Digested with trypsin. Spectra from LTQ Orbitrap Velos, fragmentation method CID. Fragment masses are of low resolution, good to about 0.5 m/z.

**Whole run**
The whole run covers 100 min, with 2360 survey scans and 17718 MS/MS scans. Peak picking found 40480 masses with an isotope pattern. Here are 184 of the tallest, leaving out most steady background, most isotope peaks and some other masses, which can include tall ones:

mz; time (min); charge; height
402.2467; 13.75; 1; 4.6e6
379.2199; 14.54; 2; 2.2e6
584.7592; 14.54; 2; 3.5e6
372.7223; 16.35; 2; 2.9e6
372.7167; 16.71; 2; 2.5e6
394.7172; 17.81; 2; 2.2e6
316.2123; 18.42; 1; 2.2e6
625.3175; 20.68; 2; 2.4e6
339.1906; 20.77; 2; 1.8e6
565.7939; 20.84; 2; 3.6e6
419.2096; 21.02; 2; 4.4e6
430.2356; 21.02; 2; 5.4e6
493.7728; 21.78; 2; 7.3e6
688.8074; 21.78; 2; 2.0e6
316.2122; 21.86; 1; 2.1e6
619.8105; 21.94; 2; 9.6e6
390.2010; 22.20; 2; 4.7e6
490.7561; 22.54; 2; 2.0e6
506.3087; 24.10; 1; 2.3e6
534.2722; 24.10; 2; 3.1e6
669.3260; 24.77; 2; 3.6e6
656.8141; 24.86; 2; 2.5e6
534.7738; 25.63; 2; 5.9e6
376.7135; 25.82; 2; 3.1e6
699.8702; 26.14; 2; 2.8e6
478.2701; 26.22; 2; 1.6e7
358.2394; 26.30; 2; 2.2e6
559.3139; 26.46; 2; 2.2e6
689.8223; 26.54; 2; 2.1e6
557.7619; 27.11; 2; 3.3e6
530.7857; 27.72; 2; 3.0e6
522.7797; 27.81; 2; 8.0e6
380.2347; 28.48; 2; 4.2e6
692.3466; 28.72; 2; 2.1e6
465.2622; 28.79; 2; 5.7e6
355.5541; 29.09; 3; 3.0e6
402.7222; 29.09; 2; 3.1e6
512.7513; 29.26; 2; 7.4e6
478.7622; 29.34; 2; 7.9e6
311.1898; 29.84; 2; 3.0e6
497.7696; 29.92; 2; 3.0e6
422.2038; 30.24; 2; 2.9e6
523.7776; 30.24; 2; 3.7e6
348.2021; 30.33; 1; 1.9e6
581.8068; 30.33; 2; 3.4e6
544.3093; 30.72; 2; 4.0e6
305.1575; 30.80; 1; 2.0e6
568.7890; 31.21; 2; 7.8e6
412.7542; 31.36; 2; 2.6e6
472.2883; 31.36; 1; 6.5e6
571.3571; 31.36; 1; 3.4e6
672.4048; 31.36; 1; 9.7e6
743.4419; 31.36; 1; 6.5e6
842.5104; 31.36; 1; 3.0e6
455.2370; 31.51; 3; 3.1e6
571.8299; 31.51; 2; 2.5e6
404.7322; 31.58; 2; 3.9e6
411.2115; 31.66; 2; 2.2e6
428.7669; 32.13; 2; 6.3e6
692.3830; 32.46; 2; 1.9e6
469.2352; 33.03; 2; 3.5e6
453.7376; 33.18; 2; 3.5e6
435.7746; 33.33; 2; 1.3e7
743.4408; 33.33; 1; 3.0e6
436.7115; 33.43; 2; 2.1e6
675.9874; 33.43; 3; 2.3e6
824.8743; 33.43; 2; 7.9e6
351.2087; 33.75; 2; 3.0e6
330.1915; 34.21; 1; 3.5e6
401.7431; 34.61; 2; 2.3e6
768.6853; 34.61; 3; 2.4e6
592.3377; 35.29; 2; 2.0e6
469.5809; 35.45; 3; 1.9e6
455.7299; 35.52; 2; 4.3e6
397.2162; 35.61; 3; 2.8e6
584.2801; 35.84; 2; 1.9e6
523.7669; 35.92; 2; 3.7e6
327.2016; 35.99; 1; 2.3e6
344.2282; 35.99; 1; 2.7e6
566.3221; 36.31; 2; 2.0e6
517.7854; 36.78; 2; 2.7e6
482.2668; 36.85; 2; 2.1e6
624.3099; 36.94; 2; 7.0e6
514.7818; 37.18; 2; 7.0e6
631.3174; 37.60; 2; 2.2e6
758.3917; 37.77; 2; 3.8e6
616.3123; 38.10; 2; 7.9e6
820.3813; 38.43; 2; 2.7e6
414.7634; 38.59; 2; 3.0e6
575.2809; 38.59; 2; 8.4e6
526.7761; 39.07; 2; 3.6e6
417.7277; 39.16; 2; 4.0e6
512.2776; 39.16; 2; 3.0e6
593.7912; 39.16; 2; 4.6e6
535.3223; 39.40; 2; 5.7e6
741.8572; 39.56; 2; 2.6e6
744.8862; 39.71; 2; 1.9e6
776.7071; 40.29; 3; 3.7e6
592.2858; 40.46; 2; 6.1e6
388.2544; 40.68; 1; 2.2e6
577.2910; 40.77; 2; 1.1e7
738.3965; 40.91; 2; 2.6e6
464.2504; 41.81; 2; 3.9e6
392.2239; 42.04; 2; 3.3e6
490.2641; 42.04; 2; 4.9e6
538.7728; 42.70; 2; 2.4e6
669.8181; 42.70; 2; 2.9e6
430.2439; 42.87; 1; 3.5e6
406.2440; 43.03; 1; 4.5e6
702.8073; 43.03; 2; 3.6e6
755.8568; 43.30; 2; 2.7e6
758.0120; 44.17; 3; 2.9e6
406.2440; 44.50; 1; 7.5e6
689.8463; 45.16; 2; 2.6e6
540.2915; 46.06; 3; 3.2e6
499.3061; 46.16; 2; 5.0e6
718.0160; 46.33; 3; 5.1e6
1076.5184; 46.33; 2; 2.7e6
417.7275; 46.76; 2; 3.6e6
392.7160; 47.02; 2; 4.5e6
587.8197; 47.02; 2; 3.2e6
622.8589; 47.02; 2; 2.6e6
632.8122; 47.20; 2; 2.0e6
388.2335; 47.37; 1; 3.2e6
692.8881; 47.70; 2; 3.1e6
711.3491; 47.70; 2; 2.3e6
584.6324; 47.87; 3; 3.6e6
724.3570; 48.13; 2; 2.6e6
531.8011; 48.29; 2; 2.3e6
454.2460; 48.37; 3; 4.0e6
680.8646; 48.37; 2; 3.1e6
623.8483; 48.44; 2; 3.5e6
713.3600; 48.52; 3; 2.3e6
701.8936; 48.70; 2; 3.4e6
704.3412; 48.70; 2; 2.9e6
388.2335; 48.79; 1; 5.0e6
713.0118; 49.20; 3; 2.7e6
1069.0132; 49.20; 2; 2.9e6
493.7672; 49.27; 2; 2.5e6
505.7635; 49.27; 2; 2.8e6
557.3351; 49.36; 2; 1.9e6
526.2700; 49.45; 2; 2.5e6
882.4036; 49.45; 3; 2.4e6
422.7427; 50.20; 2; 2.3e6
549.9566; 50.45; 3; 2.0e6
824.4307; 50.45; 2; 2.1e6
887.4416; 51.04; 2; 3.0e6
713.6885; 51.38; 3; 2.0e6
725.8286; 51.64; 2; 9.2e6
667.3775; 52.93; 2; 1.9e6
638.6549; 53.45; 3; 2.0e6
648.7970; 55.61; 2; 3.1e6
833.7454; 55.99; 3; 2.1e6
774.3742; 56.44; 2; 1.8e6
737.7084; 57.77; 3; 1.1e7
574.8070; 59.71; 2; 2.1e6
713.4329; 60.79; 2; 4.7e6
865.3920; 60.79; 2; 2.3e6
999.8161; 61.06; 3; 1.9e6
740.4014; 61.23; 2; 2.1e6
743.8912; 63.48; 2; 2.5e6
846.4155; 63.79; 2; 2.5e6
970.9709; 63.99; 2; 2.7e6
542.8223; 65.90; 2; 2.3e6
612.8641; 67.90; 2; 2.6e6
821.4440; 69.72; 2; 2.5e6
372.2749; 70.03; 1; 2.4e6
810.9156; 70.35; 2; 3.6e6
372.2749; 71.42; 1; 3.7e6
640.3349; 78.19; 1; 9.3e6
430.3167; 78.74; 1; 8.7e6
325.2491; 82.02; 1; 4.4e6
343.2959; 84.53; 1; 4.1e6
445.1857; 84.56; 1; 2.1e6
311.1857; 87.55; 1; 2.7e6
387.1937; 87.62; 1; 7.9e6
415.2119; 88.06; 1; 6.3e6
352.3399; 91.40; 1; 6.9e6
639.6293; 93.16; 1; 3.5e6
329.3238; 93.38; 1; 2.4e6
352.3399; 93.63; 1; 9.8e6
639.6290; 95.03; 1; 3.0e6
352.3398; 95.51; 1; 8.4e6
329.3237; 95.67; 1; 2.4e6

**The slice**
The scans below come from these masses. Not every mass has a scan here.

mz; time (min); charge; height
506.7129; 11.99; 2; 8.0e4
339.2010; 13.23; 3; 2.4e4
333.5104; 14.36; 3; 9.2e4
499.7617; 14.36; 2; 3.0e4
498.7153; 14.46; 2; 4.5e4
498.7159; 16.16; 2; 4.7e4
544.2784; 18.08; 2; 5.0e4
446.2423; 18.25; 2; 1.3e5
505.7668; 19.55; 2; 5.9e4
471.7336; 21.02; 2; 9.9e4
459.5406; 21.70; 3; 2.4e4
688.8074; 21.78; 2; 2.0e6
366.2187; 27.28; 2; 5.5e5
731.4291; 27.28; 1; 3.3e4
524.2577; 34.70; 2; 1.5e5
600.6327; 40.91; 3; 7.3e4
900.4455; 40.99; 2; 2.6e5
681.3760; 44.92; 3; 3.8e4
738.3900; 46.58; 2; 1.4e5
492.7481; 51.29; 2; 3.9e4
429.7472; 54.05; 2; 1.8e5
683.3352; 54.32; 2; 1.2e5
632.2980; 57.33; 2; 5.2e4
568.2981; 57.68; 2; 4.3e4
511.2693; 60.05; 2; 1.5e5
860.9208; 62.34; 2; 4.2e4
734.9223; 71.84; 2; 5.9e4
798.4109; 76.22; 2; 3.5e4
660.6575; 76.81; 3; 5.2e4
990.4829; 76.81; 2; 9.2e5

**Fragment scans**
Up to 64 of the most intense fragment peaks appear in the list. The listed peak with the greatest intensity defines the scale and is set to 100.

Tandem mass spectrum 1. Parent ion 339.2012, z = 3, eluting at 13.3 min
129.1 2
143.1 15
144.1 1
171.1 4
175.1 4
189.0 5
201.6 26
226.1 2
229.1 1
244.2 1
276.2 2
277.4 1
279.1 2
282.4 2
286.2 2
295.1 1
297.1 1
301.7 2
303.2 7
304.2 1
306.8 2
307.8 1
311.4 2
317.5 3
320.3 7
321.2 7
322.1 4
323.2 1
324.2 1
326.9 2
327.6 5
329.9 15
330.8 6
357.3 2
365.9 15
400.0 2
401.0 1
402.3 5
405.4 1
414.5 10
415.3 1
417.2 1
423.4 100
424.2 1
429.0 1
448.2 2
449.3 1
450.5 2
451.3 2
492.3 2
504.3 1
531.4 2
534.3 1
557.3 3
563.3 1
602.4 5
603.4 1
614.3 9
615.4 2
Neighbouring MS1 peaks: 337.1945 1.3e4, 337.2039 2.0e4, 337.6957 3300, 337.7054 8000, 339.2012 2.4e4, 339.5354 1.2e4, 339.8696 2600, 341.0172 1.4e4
Identified fragments: 175.1 is y1; 303.2 is y2; 402.3 is y3; 531.4 is y4; 602.4 is y5; 301.7 is y5^2+; 365.9 is y6^2+; 423.4 is y7^2+; 171.1 is b2; 614.3 is b6; 414.5 is y7-H2O^2+; 143.1 is a2; 201.6 is y3^2+ or y5^3+; 603.4 is y5 13C; 615.4 is b6 13C
Matches:
- GIDKAEVKR [0.99]

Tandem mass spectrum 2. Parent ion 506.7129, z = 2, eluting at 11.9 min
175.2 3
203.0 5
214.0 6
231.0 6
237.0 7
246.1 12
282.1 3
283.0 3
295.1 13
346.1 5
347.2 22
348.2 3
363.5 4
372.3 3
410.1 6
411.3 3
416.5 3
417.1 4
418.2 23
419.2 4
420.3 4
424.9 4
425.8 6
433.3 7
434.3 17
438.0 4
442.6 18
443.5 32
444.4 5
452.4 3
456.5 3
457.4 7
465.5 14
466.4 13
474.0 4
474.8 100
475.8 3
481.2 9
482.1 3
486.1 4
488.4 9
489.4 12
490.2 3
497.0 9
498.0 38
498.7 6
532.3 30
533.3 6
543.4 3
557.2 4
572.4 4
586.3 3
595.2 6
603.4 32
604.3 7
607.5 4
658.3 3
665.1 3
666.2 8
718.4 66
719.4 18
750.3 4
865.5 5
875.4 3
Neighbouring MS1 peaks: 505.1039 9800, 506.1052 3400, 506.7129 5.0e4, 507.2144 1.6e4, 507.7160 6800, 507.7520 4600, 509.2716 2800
Identified fragments: 175.2 is y1; 246.1 is y2; 347.2 is y3; 418.2 is y4; 532.3 is y5; 603.4 is y6; 718.4 is y7; 295.1 is b2; 410.1 is b3; 481.2 is b4; 595.2 is b5; 666.2 is b6; 586.3 is y6-NH3; 750.3 is b7-NH3; 498.0 is p-H2O^2+; 419.2 is y4 13C; 482.1 is b4 13C; 533.3 is y5 13C; 604.3 is y6 13C; 719.4 is y7 13C
Matches:
- M[Oxidation]M[Oxidation]DANATAR [0.99]

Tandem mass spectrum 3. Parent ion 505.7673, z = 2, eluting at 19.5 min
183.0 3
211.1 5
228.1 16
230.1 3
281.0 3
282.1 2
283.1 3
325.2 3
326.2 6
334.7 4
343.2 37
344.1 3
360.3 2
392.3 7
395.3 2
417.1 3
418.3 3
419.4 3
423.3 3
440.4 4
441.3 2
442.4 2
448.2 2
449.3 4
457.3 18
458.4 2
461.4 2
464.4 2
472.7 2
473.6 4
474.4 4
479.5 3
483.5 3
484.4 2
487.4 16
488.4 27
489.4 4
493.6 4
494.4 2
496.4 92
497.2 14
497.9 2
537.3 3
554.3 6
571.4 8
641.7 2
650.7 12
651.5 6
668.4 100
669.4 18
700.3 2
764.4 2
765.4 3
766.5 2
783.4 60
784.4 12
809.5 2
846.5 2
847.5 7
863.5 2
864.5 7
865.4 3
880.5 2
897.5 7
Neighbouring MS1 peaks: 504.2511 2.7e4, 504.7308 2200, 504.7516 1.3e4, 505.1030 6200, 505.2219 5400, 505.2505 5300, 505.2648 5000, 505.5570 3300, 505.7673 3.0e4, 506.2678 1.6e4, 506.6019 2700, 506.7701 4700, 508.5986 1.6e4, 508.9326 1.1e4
Identified fragments: 360.3 is y3; 457.3 is y4; 571.4 is y5; 668.4 is y6; 334.7 is y6^2+; 783.4 is y7; 392.3 is y7^2+; 897.5 is y8; 228.1 is b2; 343.2 is b3; 864.5 is b8; 880.5 is y8-NH3; 211.1 is b2-NH3; 325.2 is b3-H2O; 326.2 is b3-NH3; 423.3 is b4-NH3; 537.3 is b5-NH3; 847.5 is b8-NH3; 496.4 is p-H2O^2+; 458.4 is y4 13C; 669.4 is y6 13C; 784.4 is y7 13C; 865.4 is b8 13C
Matches:
- LNDPNPNVK [0.99]

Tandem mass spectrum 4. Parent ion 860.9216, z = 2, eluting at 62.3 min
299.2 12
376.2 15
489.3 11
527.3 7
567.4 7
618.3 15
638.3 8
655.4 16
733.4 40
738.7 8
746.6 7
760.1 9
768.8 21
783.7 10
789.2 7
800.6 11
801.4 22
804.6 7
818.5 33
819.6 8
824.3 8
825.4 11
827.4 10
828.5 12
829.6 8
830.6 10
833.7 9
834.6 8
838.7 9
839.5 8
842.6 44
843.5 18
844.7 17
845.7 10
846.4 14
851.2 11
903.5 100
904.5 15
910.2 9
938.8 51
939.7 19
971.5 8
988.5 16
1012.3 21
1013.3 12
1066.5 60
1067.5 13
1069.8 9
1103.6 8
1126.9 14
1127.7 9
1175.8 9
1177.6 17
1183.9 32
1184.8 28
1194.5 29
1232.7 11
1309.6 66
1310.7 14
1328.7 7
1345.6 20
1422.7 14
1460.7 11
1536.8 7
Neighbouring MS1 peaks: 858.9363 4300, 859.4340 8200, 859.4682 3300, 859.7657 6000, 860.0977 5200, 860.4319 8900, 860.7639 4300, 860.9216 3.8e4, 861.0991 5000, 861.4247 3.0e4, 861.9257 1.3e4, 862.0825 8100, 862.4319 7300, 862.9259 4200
Identified fragments: 376.2 is y3; 489.3 is y4; 618.3 is y5; 733.4 is y6; 846.4 is y7; 903.5 is y8; 1066.5 is y9; 1194.5 is y10; 1309.6 is y11; 1422.7 is y12; 1536.8 is y13; 768.8 is y13^2+; 825.4 is y14^2+; 299.2 is b3; 527.3 is b5; 655.4 is b6; 818.5 is b7; 988.5 is b9; 1103.6 is b10; 1232.7 is b11; 1345.6 is b12; 1460.7 is b13; 828.5 is y7-H2O; 1177.6 is y10-NH3; 638.3 is b6-NH3; 801.4 is b7-NH3; 971.5 is b9-NH3; 1328.7 is b12-NH3; 819.6 is b7 13C; 904.5 is y8 13C; 1067.5 is y9 13C; 1310.7 is y11 13C
Matches:
- ALNIDQYGLDEIDNK [0.99]

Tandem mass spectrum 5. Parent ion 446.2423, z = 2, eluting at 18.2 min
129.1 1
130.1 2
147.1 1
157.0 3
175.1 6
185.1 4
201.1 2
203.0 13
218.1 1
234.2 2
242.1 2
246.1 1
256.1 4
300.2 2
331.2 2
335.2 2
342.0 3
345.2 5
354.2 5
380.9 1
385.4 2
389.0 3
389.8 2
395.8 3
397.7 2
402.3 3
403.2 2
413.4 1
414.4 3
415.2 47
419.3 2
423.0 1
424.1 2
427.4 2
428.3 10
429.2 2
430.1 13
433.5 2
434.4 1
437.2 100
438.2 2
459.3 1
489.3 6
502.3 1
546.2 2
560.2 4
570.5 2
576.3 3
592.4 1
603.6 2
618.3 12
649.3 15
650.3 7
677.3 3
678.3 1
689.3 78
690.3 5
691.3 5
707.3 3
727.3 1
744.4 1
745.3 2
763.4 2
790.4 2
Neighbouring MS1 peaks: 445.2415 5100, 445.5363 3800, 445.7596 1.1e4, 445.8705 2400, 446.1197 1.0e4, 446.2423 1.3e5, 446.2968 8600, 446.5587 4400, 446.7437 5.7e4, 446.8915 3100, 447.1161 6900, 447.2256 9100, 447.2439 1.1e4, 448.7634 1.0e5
Identified fragments: 402.3 is y4; 489.3 is y5; 618.3 is y6; 689.3 is y7; 345.2 is y7^2+; 790.4 is y8; 395.8 is y8^2+; 203.0 is b2; 185.1 is b2-H2O; 256.1 is b3-H2O; 175.1 is a2; 437.2 is p-H2O^2+; 690.3 is y7 13C
Matches:
- TTAESALAK [0.99]

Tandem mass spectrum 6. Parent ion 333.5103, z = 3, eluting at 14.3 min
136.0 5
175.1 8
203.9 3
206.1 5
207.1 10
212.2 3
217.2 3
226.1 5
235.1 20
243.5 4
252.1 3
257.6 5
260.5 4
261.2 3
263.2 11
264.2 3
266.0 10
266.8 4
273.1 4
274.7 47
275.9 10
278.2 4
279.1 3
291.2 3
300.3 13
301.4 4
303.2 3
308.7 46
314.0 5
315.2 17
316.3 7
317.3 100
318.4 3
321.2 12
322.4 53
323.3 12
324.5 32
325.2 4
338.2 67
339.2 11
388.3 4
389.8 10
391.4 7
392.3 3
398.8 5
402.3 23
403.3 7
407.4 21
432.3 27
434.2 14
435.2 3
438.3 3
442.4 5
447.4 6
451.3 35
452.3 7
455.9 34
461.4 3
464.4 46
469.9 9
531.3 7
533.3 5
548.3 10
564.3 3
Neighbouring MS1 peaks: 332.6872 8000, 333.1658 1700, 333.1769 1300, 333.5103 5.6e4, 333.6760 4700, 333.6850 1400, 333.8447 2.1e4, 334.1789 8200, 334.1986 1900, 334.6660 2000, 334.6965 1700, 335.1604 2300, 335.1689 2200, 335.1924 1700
Identified fragments: 175.1 is y1; 338.2 is y2; 407.4 is y6^2+; 464.4 is y7^2+; 321.2 is y2-NH3; 322.4 is b6-H2O^2+; 274.7 is y4^2+ or b5^2+; 434.2 is b4-NH3 or y3-NH3; 451.3 is y3 or b4; 548.3 is y4 or b5; 136.0 is Y immonium
Matches:
- ANHQPLYR [0.99]

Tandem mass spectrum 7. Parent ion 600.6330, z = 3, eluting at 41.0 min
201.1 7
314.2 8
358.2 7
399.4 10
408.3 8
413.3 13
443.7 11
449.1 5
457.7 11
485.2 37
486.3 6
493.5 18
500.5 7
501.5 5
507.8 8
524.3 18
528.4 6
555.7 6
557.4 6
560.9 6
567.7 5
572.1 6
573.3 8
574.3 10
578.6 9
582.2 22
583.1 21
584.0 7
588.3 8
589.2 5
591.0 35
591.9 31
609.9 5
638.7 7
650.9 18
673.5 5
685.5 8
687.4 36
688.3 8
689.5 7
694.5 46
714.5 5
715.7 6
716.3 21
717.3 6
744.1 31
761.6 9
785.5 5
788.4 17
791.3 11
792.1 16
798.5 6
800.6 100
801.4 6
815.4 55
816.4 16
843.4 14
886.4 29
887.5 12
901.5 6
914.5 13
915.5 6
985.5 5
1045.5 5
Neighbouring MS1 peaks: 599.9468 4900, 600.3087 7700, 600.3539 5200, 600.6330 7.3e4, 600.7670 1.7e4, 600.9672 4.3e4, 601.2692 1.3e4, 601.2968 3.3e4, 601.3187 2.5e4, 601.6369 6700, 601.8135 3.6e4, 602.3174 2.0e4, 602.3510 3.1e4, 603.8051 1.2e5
Identified fragments: 524.3 is y4; 687.4 is y5; 815.4 is y6; 886.4 is y7; 443.7 is y7^2+; 650.9 is y12^2+; 694.5 is y13^2+; 744.1 is y14^2+; 800.6 is y15^2+; 201.1 is b2; 314.2 is b3; 413.3 is b4; 500.5 is b5; 914.5 is b10; 457.7 is b10^2+; 685.5 is y13-H2O^2+; 408.3 is b9^2+ or y6^2+; 493.5 is b11^2+ or y8^2+; 688.3 is y5 13C; 816.4 is y6 13C; 887.5 is y7 13C; 915.5 is b10 13C
Matches:
- TVLVSGSGNVAQYTM[Oxidation]EK [0.99]

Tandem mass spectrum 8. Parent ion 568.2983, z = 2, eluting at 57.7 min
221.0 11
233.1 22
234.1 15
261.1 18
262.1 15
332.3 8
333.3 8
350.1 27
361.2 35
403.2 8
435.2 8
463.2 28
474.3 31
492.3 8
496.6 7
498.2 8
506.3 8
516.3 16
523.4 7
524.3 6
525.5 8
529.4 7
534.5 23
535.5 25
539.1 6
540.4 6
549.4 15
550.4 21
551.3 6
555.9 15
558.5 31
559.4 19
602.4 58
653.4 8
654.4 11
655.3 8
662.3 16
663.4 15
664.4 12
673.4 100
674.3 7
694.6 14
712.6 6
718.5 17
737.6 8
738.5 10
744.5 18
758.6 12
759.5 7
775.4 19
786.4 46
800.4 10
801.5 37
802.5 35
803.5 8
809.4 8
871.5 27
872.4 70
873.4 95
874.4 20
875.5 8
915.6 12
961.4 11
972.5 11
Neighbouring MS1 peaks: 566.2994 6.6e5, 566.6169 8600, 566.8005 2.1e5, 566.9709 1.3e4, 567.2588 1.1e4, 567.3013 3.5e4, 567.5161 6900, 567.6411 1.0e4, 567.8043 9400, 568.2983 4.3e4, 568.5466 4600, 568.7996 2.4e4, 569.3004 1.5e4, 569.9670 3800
Identified fragments: 361.2 is y2; 474.3 is y3; 602.4 is y4; 673.4 is y5; 786.4 is y6; 915.6 is y7; 972.5 is y8; 221.0 is b2; 350.1 is b3; 463.2 is b4; 662.3 is b6; 775.4 is b7; 961.4 is b8; 516.3 is b5-H2O; 435.2 is a4; 674.3 is y5 13C
Matches:
- YGELAQIWR [0.99]

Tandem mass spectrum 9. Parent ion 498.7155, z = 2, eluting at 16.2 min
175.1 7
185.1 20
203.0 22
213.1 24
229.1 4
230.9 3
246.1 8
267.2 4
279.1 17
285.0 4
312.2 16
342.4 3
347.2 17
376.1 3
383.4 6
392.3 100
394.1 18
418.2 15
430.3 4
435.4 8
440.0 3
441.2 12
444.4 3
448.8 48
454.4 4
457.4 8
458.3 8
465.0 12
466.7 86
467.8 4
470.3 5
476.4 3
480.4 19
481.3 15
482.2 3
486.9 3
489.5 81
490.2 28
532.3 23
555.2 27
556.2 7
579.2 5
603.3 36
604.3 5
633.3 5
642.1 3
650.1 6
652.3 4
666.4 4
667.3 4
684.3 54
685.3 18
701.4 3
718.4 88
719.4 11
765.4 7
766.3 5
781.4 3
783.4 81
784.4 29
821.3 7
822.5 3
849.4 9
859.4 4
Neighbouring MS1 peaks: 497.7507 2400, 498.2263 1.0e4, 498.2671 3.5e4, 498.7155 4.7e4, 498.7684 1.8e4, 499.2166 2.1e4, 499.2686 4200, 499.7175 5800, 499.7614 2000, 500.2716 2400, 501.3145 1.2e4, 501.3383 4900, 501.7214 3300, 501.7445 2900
Relative to scan 2, this peptide measures about 15.99 Da lighter. Shared peaks include that scan's y1, y2, y3, y4, y5, y6 and y7. Moved by the same mass: that scan's b2 to 279.1, b3 to 394.1, b4 to 465.0, b5 to 579.2, b6 to 650.1.
Identified fragments: 175.1 is y1; 246.1 is y2; 347.2 is y3; 418.2 is y4; 532.3 is y5; 603.3 is y6; 718.4 is y7; 849.4 is y8; 279.1 is b2; 394.1 is b3; 465.0 is b4; 579.2 is b5; 650.1 is b6; 229.1 is y2-NH3; 701.4 is y7-NH3; 376.1 is b3-H2O; 489.5 is p-H2O^2+; 604.3 is y6 13C; 719.4 is y7 13C
Matches:
- M[Oxidation]MDANATAR [0.95]

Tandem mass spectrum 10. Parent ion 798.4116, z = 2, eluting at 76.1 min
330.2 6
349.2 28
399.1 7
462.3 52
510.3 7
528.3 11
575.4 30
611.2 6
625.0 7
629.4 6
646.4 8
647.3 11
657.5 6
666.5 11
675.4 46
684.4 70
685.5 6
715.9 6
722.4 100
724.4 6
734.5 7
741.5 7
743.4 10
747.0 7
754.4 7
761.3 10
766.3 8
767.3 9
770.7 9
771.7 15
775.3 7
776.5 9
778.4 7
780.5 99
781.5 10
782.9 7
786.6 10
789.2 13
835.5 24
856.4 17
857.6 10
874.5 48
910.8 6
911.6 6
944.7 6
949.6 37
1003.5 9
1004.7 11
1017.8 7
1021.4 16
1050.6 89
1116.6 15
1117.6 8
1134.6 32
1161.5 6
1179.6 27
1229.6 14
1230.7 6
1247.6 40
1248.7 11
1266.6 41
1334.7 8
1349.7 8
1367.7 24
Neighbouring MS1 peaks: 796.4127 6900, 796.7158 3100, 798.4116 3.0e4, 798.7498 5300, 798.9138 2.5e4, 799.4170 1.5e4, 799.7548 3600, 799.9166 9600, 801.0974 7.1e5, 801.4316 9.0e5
Identified fragments: 349.2 is y3; 462.3 is y4; 575.4 is y5; 722.4 is y6; 835.5 is y7; 949.6 is y8; 1050.6 is y9; 1179.6 is y10; 1266.6 is y11; 1367.7 is y12; 684.4 is y12^2+; 330.2 is b3; 647.3 is b6; 761.3 is b7; 874.5 is b8; 1021.4 is b9; 1134.6 is b10; 1247.6 is b11; 1334.7 is b12; 1349.7 is y12-H2O; 675.4 is y12-H2O^2+; 399.1 is b4-H2O; 528.3 is b5-H2O; 629.4 is b6-H2O; 743.4 is b7-H2O; 856.4 is b8-H2O; 1003.5 is b9-H2O; 1116.6 is b10-H2O; 1229.6 is b11-H2O; 857.6 is b8-H2O 13C
Matches:
- DITSETNIFILSDK [0.99]

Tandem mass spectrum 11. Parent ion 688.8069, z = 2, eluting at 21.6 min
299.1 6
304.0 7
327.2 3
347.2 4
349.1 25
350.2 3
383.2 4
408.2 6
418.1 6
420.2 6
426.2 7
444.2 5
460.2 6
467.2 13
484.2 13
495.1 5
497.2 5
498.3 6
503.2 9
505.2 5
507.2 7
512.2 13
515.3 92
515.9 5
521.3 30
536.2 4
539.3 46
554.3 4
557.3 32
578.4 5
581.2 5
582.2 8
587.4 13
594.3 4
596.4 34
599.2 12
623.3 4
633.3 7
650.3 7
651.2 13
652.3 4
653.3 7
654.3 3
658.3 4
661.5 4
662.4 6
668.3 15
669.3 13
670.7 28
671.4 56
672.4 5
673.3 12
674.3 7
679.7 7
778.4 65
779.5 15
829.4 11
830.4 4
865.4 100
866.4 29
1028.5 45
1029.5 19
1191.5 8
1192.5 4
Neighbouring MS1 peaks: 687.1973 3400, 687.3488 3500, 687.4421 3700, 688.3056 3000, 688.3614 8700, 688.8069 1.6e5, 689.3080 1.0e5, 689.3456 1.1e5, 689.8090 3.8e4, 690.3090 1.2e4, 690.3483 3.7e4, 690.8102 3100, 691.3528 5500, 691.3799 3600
Identified fragments: 420.2 is y4; 507.2 is y5; 594.3 is y6; 778.4 is y8; 865.4 is y9; 1028.5 is y10; 1191.5 is y11; 596.4 is y11^2+; 653.3 is y12^2+; 349.1 is b3; 512.2 is b4; 599.2 is b5; 673.3 is y7-H2O; 587.4 is y11-H2O^2+; 495.1 is b4-NH3; 581.2 is b5-H2O; 582.2 is b5-NH3; 668.3 is b6-H2O; 484.2 is a4; 658.3 is a6; 350.2 is b3 13C; 779.5 is y8 13C; 866.4 is y9 13C; 1029.5 is y10 13C; 1192.5 is y11 13C
Matches:
- ANYYSSPSSGSTR [0.99]

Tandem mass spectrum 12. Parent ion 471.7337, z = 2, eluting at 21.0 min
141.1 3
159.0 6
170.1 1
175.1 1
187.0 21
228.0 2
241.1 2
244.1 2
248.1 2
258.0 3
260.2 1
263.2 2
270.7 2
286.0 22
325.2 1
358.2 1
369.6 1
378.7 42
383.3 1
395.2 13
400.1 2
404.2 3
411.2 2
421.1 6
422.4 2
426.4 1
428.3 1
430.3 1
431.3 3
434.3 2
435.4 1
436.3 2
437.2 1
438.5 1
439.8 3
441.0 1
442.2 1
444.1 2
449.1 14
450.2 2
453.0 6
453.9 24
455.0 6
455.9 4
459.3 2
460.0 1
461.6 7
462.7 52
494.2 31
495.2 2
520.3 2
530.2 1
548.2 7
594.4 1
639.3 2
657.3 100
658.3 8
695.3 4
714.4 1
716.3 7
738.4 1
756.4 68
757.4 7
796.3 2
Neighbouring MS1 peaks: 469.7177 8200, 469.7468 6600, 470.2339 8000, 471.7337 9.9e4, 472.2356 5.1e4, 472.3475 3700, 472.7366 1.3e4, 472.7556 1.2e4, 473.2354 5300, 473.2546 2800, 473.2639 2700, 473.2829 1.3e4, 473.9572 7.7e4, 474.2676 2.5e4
Identified fragments: 248.1 is y2; 395.2 is y3; 494.2 is y4; 657.3 is y5; 756.4 is y6; 378.7 is y6^2+; 187.0 is b2; 286.0 is b3; 449.1 is b4; 548.2 is b5; 695.3 is b6; 159.0 is a2; 421.1 is a4; 462.7 is p-H2O^2+; 450.2 is b4 13C; 495.2 is y4 13C; 658.3 is y5 13C; 757.4 is y6 13C
Matches:
- GEVYVM[Oxidation]TK [0.99]

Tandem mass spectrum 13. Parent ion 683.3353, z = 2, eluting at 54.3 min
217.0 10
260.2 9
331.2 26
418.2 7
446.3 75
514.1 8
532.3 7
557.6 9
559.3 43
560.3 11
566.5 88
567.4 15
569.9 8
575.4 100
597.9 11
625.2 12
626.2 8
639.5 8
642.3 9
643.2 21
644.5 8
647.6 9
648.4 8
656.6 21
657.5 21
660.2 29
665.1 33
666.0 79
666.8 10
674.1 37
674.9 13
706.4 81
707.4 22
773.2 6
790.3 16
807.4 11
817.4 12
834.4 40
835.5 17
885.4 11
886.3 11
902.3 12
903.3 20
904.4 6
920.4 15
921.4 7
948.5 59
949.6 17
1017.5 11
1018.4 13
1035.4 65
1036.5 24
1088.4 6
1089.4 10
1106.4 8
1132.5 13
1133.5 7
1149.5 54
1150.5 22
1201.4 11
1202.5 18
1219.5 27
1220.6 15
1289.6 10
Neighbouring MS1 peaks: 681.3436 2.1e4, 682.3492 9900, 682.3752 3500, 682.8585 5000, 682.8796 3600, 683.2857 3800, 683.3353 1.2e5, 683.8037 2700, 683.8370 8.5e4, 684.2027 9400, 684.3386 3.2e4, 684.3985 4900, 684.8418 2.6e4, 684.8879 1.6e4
Identified fragments: none
Matches: unknown

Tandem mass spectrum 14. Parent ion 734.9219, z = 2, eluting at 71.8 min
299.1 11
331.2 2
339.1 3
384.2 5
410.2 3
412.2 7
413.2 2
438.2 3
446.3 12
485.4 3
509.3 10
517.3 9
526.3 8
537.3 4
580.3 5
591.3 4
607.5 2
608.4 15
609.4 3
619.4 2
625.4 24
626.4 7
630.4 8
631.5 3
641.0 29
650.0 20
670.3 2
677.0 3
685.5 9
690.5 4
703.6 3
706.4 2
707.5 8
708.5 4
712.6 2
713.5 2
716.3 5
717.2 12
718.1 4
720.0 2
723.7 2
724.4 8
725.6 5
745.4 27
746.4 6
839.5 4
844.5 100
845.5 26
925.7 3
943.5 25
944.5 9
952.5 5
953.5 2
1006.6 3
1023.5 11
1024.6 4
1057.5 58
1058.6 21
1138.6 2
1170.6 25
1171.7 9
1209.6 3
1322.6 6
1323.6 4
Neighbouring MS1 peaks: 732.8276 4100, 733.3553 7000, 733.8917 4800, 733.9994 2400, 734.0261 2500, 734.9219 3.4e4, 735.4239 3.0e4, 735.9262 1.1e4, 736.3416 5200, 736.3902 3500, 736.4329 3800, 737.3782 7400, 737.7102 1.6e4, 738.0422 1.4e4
Identified fragments: 331.2 is y3; 446.3 is y4; 517.3 is y5; 630.4 is y6; 745.4 is y7; 844.5 is y8; 943.5 is y9; 1057.5 is y10; 1170.6 is y11; 650.0 is y12^2+; 685.5 is y13^2+; 299.1 is b3; 412.2 is b4; 526.3 is b5; 625.4 is b6; 724.4 is b7; 839.5 is b8; 952.5 is b9; 1023.5 is b10; 1138.6 is b11; 1209.6 is b12; 1322.6 is b13; 641.0 is y12-H2O^2+; 509.3 is b5-NH3; 608.4 is b6-NH3; 706.4 is b7-H2O; 707.5 is b7-NH3; 1006.6 is b10-NH3; 384.2 is a4; 413.2 is b4 13C; 609.4 is b6-NH3 13C; 626.4 is b6 13C; 631.5 is y6 13C; 708.5 is b7-NH3 13C; 746.4 is y7 13C; 845.5 is y8 13C; 944.5 is y9 13C; 953.5 is b9 13C; 1024.6 is b10 13C; 1058.6 is y10 13C; 1171.7 is y11 13C; 1323.6 is b13 13C
Matches:
- VAQINVVDLADALK [0.99]

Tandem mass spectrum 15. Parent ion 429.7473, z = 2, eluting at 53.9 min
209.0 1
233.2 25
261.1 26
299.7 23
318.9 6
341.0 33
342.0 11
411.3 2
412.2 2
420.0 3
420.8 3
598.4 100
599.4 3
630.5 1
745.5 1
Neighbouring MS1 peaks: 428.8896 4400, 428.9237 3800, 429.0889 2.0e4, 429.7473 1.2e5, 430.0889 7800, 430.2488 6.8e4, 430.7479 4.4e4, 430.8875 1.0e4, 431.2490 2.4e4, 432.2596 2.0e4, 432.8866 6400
Identified fragments: 598.4 is y5; 299.7 is y5^2+; 745.5 is y6; 261.1 is b2; 233.2 is a2; 599.4 is y5 13C
Matches:
- LFPWAPK [0.90]

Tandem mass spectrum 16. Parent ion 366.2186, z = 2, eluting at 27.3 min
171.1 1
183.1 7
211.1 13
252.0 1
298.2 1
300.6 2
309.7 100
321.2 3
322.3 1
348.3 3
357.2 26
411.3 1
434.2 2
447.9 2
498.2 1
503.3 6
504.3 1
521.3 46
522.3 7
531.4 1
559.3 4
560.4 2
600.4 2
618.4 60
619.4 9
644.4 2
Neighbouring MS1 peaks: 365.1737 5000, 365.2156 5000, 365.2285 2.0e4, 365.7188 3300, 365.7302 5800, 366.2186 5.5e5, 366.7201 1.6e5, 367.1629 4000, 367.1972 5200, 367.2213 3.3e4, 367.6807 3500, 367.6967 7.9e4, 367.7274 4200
Identified fragments: 321.2 is y3; 434.2 is y4; 521.3 is y5; 618.4 is y6; 309.7 is y6^2+; 211.1 is b2; 411.3 is b4; 503.3 is y5-H2O; 600.4 is y6-H2O; 183.1 is a2; 357.2 is p-H2O^2+; 522.3 is y5 13C; 619.4 is y6 13C
Matches:
- LPSLSSK [0.95]

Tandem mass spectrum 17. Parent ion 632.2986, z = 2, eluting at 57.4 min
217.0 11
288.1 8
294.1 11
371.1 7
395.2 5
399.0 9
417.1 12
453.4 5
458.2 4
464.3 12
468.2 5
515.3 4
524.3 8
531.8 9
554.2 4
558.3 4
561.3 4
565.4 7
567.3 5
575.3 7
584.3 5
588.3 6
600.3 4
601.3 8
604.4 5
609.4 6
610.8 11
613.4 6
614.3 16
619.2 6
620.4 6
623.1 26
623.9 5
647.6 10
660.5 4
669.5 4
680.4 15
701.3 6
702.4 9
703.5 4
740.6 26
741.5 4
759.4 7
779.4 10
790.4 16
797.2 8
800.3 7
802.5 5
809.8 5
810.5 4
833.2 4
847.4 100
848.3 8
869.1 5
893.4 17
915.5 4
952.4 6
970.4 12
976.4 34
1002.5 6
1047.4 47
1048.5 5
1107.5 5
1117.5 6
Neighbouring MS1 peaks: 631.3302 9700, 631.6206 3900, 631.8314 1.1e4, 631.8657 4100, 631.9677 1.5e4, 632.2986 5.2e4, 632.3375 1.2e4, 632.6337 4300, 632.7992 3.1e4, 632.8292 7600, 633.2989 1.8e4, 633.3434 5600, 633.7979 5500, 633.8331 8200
Identified fragments: 294.1 is y2; 464.3 is y4; 790.4 is y6; 847.4 is y7; 976.4 is y8; 1047.4 is y9; 524.3 is y9^2+; 217.0 is b2; 288.1 is b3; 417.1 is b4; 800.3 is b7; 970.4 is b9; 1117.5 is b10; 399.0 is b4-H2O; 619.2 is b6-H2O; 952.4 is b9-H2O; 623.1 is p-H2O^2+; 848.3 is y7 13C; 1048.5 is y9 13C
Matches:
- TDAEGYYGIFK [0.98]

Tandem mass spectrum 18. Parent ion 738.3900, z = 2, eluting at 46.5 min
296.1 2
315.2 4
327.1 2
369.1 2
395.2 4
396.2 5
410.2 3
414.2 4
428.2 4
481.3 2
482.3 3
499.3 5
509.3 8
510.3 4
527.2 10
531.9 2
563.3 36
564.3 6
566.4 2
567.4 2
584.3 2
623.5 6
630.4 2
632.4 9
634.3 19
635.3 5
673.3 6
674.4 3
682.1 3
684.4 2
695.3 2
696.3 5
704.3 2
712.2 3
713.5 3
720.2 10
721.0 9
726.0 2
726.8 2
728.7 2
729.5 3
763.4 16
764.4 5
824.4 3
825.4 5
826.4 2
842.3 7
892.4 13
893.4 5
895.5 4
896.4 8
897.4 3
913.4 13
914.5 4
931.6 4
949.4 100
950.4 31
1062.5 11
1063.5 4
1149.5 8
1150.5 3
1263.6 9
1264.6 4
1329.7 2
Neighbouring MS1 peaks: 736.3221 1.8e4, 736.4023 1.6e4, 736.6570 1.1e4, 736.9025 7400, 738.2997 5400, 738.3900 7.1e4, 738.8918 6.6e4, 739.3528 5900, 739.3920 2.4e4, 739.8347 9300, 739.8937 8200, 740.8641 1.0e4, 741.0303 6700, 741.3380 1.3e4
Identified fragments: 563.3 is y5; 634.3 is y6; 763.4 is y7; 892.4 is y8; 949.4 is y9; 1062.5 is y10; 531.9 is y10^2+; 1149.5 is y11; 1263.6 is y12; 632.4 is y12^2+; 327.1 is b3; 414.2 is b4; 527.2 is b5; 584.3 is b6; 713.5 is b7; 842.3 is b8; 913.4 is b9; 1329.7 is b13; 396.2 is b4-H2O; 509.3 is b5-H2O; 695.3 is b7-H2O; 696.3 is b7-NH3; 824.4 is b8-H2O; 825.4 is b8-NH3; 895.5 is b9-H2O; 896.4 is b9-NH3; 499.3 is a5; 729.5 is p-H2O^2+; 564.3 is y5 13C; 635.3 is y6 13C; 764.4 is y7 13C; 826.4 is b8-NH3 13C; 893.4 is y8 13C; 897.4 is b9-NH3 13C; 914.5 is b9 13C; 950.4 is y9 13C; 1063.5 is y10 13C; 1150.5 is y11 13C; 1264.6 is y12 13C
Matches:
- IVNSLGEEAPFTAK [0.99]

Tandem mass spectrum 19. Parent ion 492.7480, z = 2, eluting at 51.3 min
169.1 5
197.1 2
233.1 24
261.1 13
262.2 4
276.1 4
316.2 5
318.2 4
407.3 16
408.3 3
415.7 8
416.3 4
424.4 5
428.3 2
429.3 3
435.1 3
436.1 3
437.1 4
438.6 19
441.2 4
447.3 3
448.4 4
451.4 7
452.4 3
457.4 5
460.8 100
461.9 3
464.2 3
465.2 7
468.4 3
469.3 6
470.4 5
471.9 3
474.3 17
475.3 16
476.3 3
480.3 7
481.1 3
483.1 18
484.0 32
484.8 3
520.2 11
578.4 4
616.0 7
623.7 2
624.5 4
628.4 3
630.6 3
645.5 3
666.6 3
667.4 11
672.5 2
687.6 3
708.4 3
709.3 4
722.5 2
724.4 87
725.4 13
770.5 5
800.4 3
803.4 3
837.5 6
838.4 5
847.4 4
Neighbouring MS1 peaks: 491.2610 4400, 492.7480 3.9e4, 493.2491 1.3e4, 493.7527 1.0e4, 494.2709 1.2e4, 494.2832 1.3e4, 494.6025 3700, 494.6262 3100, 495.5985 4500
Identified fragments: 276.1 is y2; 407.3 is y3; 520.2 is y4; 667.4 is y5; 724.4 is y6; 837.5 is y7; 261.1 is b2; 318.2 is b3; 465.2 is b4; 578.4 is b5; 709.3 is b6; 447.3 is b4-H2O; 233.1 is a2; 484.0 is p-H2O^2+; 408.3 is y3 13C; 725.4 is y6 13C
Matches:
- M[Oxidation]LGFLMEK [0.99]

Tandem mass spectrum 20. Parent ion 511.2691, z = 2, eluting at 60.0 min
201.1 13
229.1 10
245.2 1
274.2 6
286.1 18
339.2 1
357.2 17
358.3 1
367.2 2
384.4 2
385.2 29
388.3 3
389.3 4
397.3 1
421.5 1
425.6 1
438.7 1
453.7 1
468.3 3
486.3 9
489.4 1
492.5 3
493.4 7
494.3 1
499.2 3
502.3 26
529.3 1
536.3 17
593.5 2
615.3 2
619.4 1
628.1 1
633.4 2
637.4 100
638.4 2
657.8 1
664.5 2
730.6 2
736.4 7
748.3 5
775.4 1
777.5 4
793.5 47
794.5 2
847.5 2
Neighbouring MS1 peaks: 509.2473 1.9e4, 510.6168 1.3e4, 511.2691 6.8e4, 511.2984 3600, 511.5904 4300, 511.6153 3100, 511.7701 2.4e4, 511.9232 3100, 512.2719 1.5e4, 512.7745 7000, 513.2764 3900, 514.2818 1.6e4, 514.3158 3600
Identified fragments: 274.2 is y2; 389.3 is y3; 536.3 is y4; 637.4 is y5; 736.4 is y6; 793.5 is y7; 229.1 is b2; 286.1 is b3; 385.2 is b4; 486.3 is b5; 633.4 is b6; 748.3 is b7; 388.3 is y7-H2O^2+; 468.3 is b5-H2O; 201.1 is a2; 357.2 is a4; 502.3 is p-H2O^2+; 638.4 is y5 13C; 794.5 is y7 13C
Matches:
- DLGVTFDVR [0.99]

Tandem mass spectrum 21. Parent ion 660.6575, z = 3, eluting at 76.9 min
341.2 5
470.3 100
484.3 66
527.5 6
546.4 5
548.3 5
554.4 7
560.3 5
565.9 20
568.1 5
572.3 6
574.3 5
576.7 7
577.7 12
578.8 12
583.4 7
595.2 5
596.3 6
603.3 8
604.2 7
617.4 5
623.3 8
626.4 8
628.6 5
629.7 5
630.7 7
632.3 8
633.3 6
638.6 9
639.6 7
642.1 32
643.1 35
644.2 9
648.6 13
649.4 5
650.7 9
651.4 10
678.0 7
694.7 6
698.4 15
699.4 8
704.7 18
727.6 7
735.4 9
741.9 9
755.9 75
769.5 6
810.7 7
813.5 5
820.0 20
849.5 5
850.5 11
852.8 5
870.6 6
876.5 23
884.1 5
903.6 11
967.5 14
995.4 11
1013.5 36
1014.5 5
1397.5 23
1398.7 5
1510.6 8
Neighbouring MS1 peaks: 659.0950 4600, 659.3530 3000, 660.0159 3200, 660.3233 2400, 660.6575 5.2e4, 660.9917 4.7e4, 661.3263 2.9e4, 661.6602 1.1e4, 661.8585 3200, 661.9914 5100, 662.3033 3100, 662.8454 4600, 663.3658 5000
Identified fragments: 470.3 is y4; 583.4 is y5; 698.4 is y6; 813.5 is y7; 870.6 is y8; 967.5 is y9; 484.3 is y9^2+; 565.9 is y10^2+; 623.3 is y11^2+; 704.7 is y12^2+; 769.5 is y13^2+; 820.0 is y14^2+; 876.5 is y15^2+; 572.3 is b5; 735.4 is b6; 850.5 is b7; 1013.5 is b8; 642.1 is b11^2+; 1397.5 is b12; 1510.6 is b13; 755.9 is b13^2+; 903.6 is b16^2+; 554.4 is b5-H2O; 995.4 is b8-H2O; 1014.5 is b8 13C; 1398.7 is b12 13C
Matches:
- DLLTEYDYPGDDIPVVR [0.99]

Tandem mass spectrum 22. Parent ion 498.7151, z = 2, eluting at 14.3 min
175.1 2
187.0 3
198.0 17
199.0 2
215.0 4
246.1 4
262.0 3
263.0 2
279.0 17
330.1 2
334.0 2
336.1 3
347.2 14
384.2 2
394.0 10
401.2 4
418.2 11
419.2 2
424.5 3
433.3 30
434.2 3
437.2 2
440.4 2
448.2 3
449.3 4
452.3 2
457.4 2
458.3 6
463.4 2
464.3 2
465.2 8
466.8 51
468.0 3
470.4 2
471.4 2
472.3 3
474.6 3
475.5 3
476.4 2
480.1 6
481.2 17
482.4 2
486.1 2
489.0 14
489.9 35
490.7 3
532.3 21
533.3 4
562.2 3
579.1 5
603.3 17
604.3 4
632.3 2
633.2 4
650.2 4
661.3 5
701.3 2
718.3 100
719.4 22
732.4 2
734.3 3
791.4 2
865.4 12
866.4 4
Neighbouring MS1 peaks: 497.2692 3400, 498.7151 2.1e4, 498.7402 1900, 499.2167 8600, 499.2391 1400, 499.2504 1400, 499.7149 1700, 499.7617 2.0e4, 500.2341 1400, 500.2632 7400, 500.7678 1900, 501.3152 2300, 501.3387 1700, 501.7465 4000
The same precursor as scan 9, but 2 min earlier. A modification may sit on another residue here, which would move the fragments between the two sites. The peaks in common include scan 9's b6, y1, y2, y3, y4, y5, y6 and y7.
Identified fragments: 175.1 is y1; 246.1 is y2; 347.2 is y3; 418.2 is y4; 532.3 is y5; 603.3 is y6; 718.3 is y7; 865.4 is y8; 433.3 is y8^2+; 279.0 is b2; 394.0 is b3; 465.2 is b4; 579.1 is b5; 650.2 is b6; 330.1 is y3-NH3; 401.2 is y4-NH3; 701.3 is y7-NH3; 562.2 is b5-NH3; 632.3 is b6-H2O; 633.2 is b6-NH3; 734.3 is b7-NH3; 489.9 is p-H2O^2+; 419.2 is y4 13C; 533.3 is y5 13C; 604.3 is y6 13C; 719.4 is y7 13C; 866.4 is y8 13C
Matches:
- MM[Oxidation]DANATAR [0.98]

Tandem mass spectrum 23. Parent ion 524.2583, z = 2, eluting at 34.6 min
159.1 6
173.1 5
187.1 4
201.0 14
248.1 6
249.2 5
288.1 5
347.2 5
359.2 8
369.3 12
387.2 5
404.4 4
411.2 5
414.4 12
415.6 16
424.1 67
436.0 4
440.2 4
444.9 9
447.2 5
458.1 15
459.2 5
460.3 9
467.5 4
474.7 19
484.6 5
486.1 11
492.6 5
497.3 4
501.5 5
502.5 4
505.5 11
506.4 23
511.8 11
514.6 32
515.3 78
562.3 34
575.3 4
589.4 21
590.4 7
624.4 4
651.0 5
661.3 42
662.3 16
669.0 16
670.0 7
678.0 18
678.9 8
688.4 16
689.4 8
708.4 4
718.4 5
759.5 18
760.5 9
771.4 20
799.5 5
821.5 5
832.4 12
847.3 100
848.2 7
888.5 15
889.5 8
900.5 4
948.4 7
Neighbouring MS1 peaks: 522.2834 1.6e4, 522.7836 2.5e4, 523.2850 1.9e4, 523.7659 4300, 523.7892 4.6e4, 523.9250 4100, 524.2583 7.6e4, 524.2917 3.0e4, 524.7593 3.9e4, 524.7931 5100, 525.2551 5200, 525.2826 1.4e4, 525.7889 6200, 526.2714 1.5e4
Identified fragments: none
Matches: no peptide assigned

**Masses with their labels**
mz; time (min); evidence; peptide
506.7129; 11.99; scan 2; M[Oxidation]M[Oxidation]DANATAR
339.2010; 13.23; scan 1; GIDKAEVKR
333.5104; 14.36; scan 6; ANHQPLYR
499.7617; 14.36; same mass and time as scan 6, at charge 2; ANHQPLYR
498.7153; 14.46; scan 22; MM[Oxidation]DANATAR
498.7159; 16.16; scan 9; M[Oxidation]MDANATAR
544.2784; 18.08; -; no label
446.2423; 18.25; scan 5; TTAESALAK
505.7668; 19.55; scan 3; LNDPNPNVK
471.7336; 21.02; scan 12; GEVYVM[Oxidation]TK
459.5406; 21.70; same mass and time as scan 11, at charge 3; ANYYSSPSSGSTR
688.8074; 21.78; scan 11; ANYYSSPSSGSTR
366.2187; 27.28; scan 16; LPSLSSK
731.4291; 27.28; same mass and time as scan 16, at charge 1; LPSLSSK
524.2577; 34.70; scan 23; no label
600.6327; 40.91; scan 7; TVLVSGSGNVAQYTM[Oxidation]EK
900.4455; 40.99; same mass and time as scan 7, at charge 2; TVLVSGSGNVAQYTM[Oxidation]EK
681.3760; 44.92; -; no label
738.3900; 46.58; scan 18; IVNSLGEEAPFTAK
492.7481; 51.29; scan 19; M[Oxidation]LGFLMEK
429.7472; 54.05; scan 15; LFPWAPK
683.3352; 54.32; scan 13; no label
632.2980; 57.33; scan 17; TDAEGYYGIFK
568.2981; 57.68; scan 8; YGELAQIWR
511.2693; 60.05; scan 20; DLGVTFDVR
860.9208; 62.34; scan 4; ALNIDQYGLDEIDNK
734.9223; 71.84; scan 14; VAQINVVDLADALK
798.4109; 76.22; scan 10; DITSETNIFILSDK
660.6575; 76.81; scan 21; DLLTEYDYPGDDIPVVR
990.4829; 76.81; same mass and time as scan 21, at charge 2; DLLTEYDYPGDDIPVVR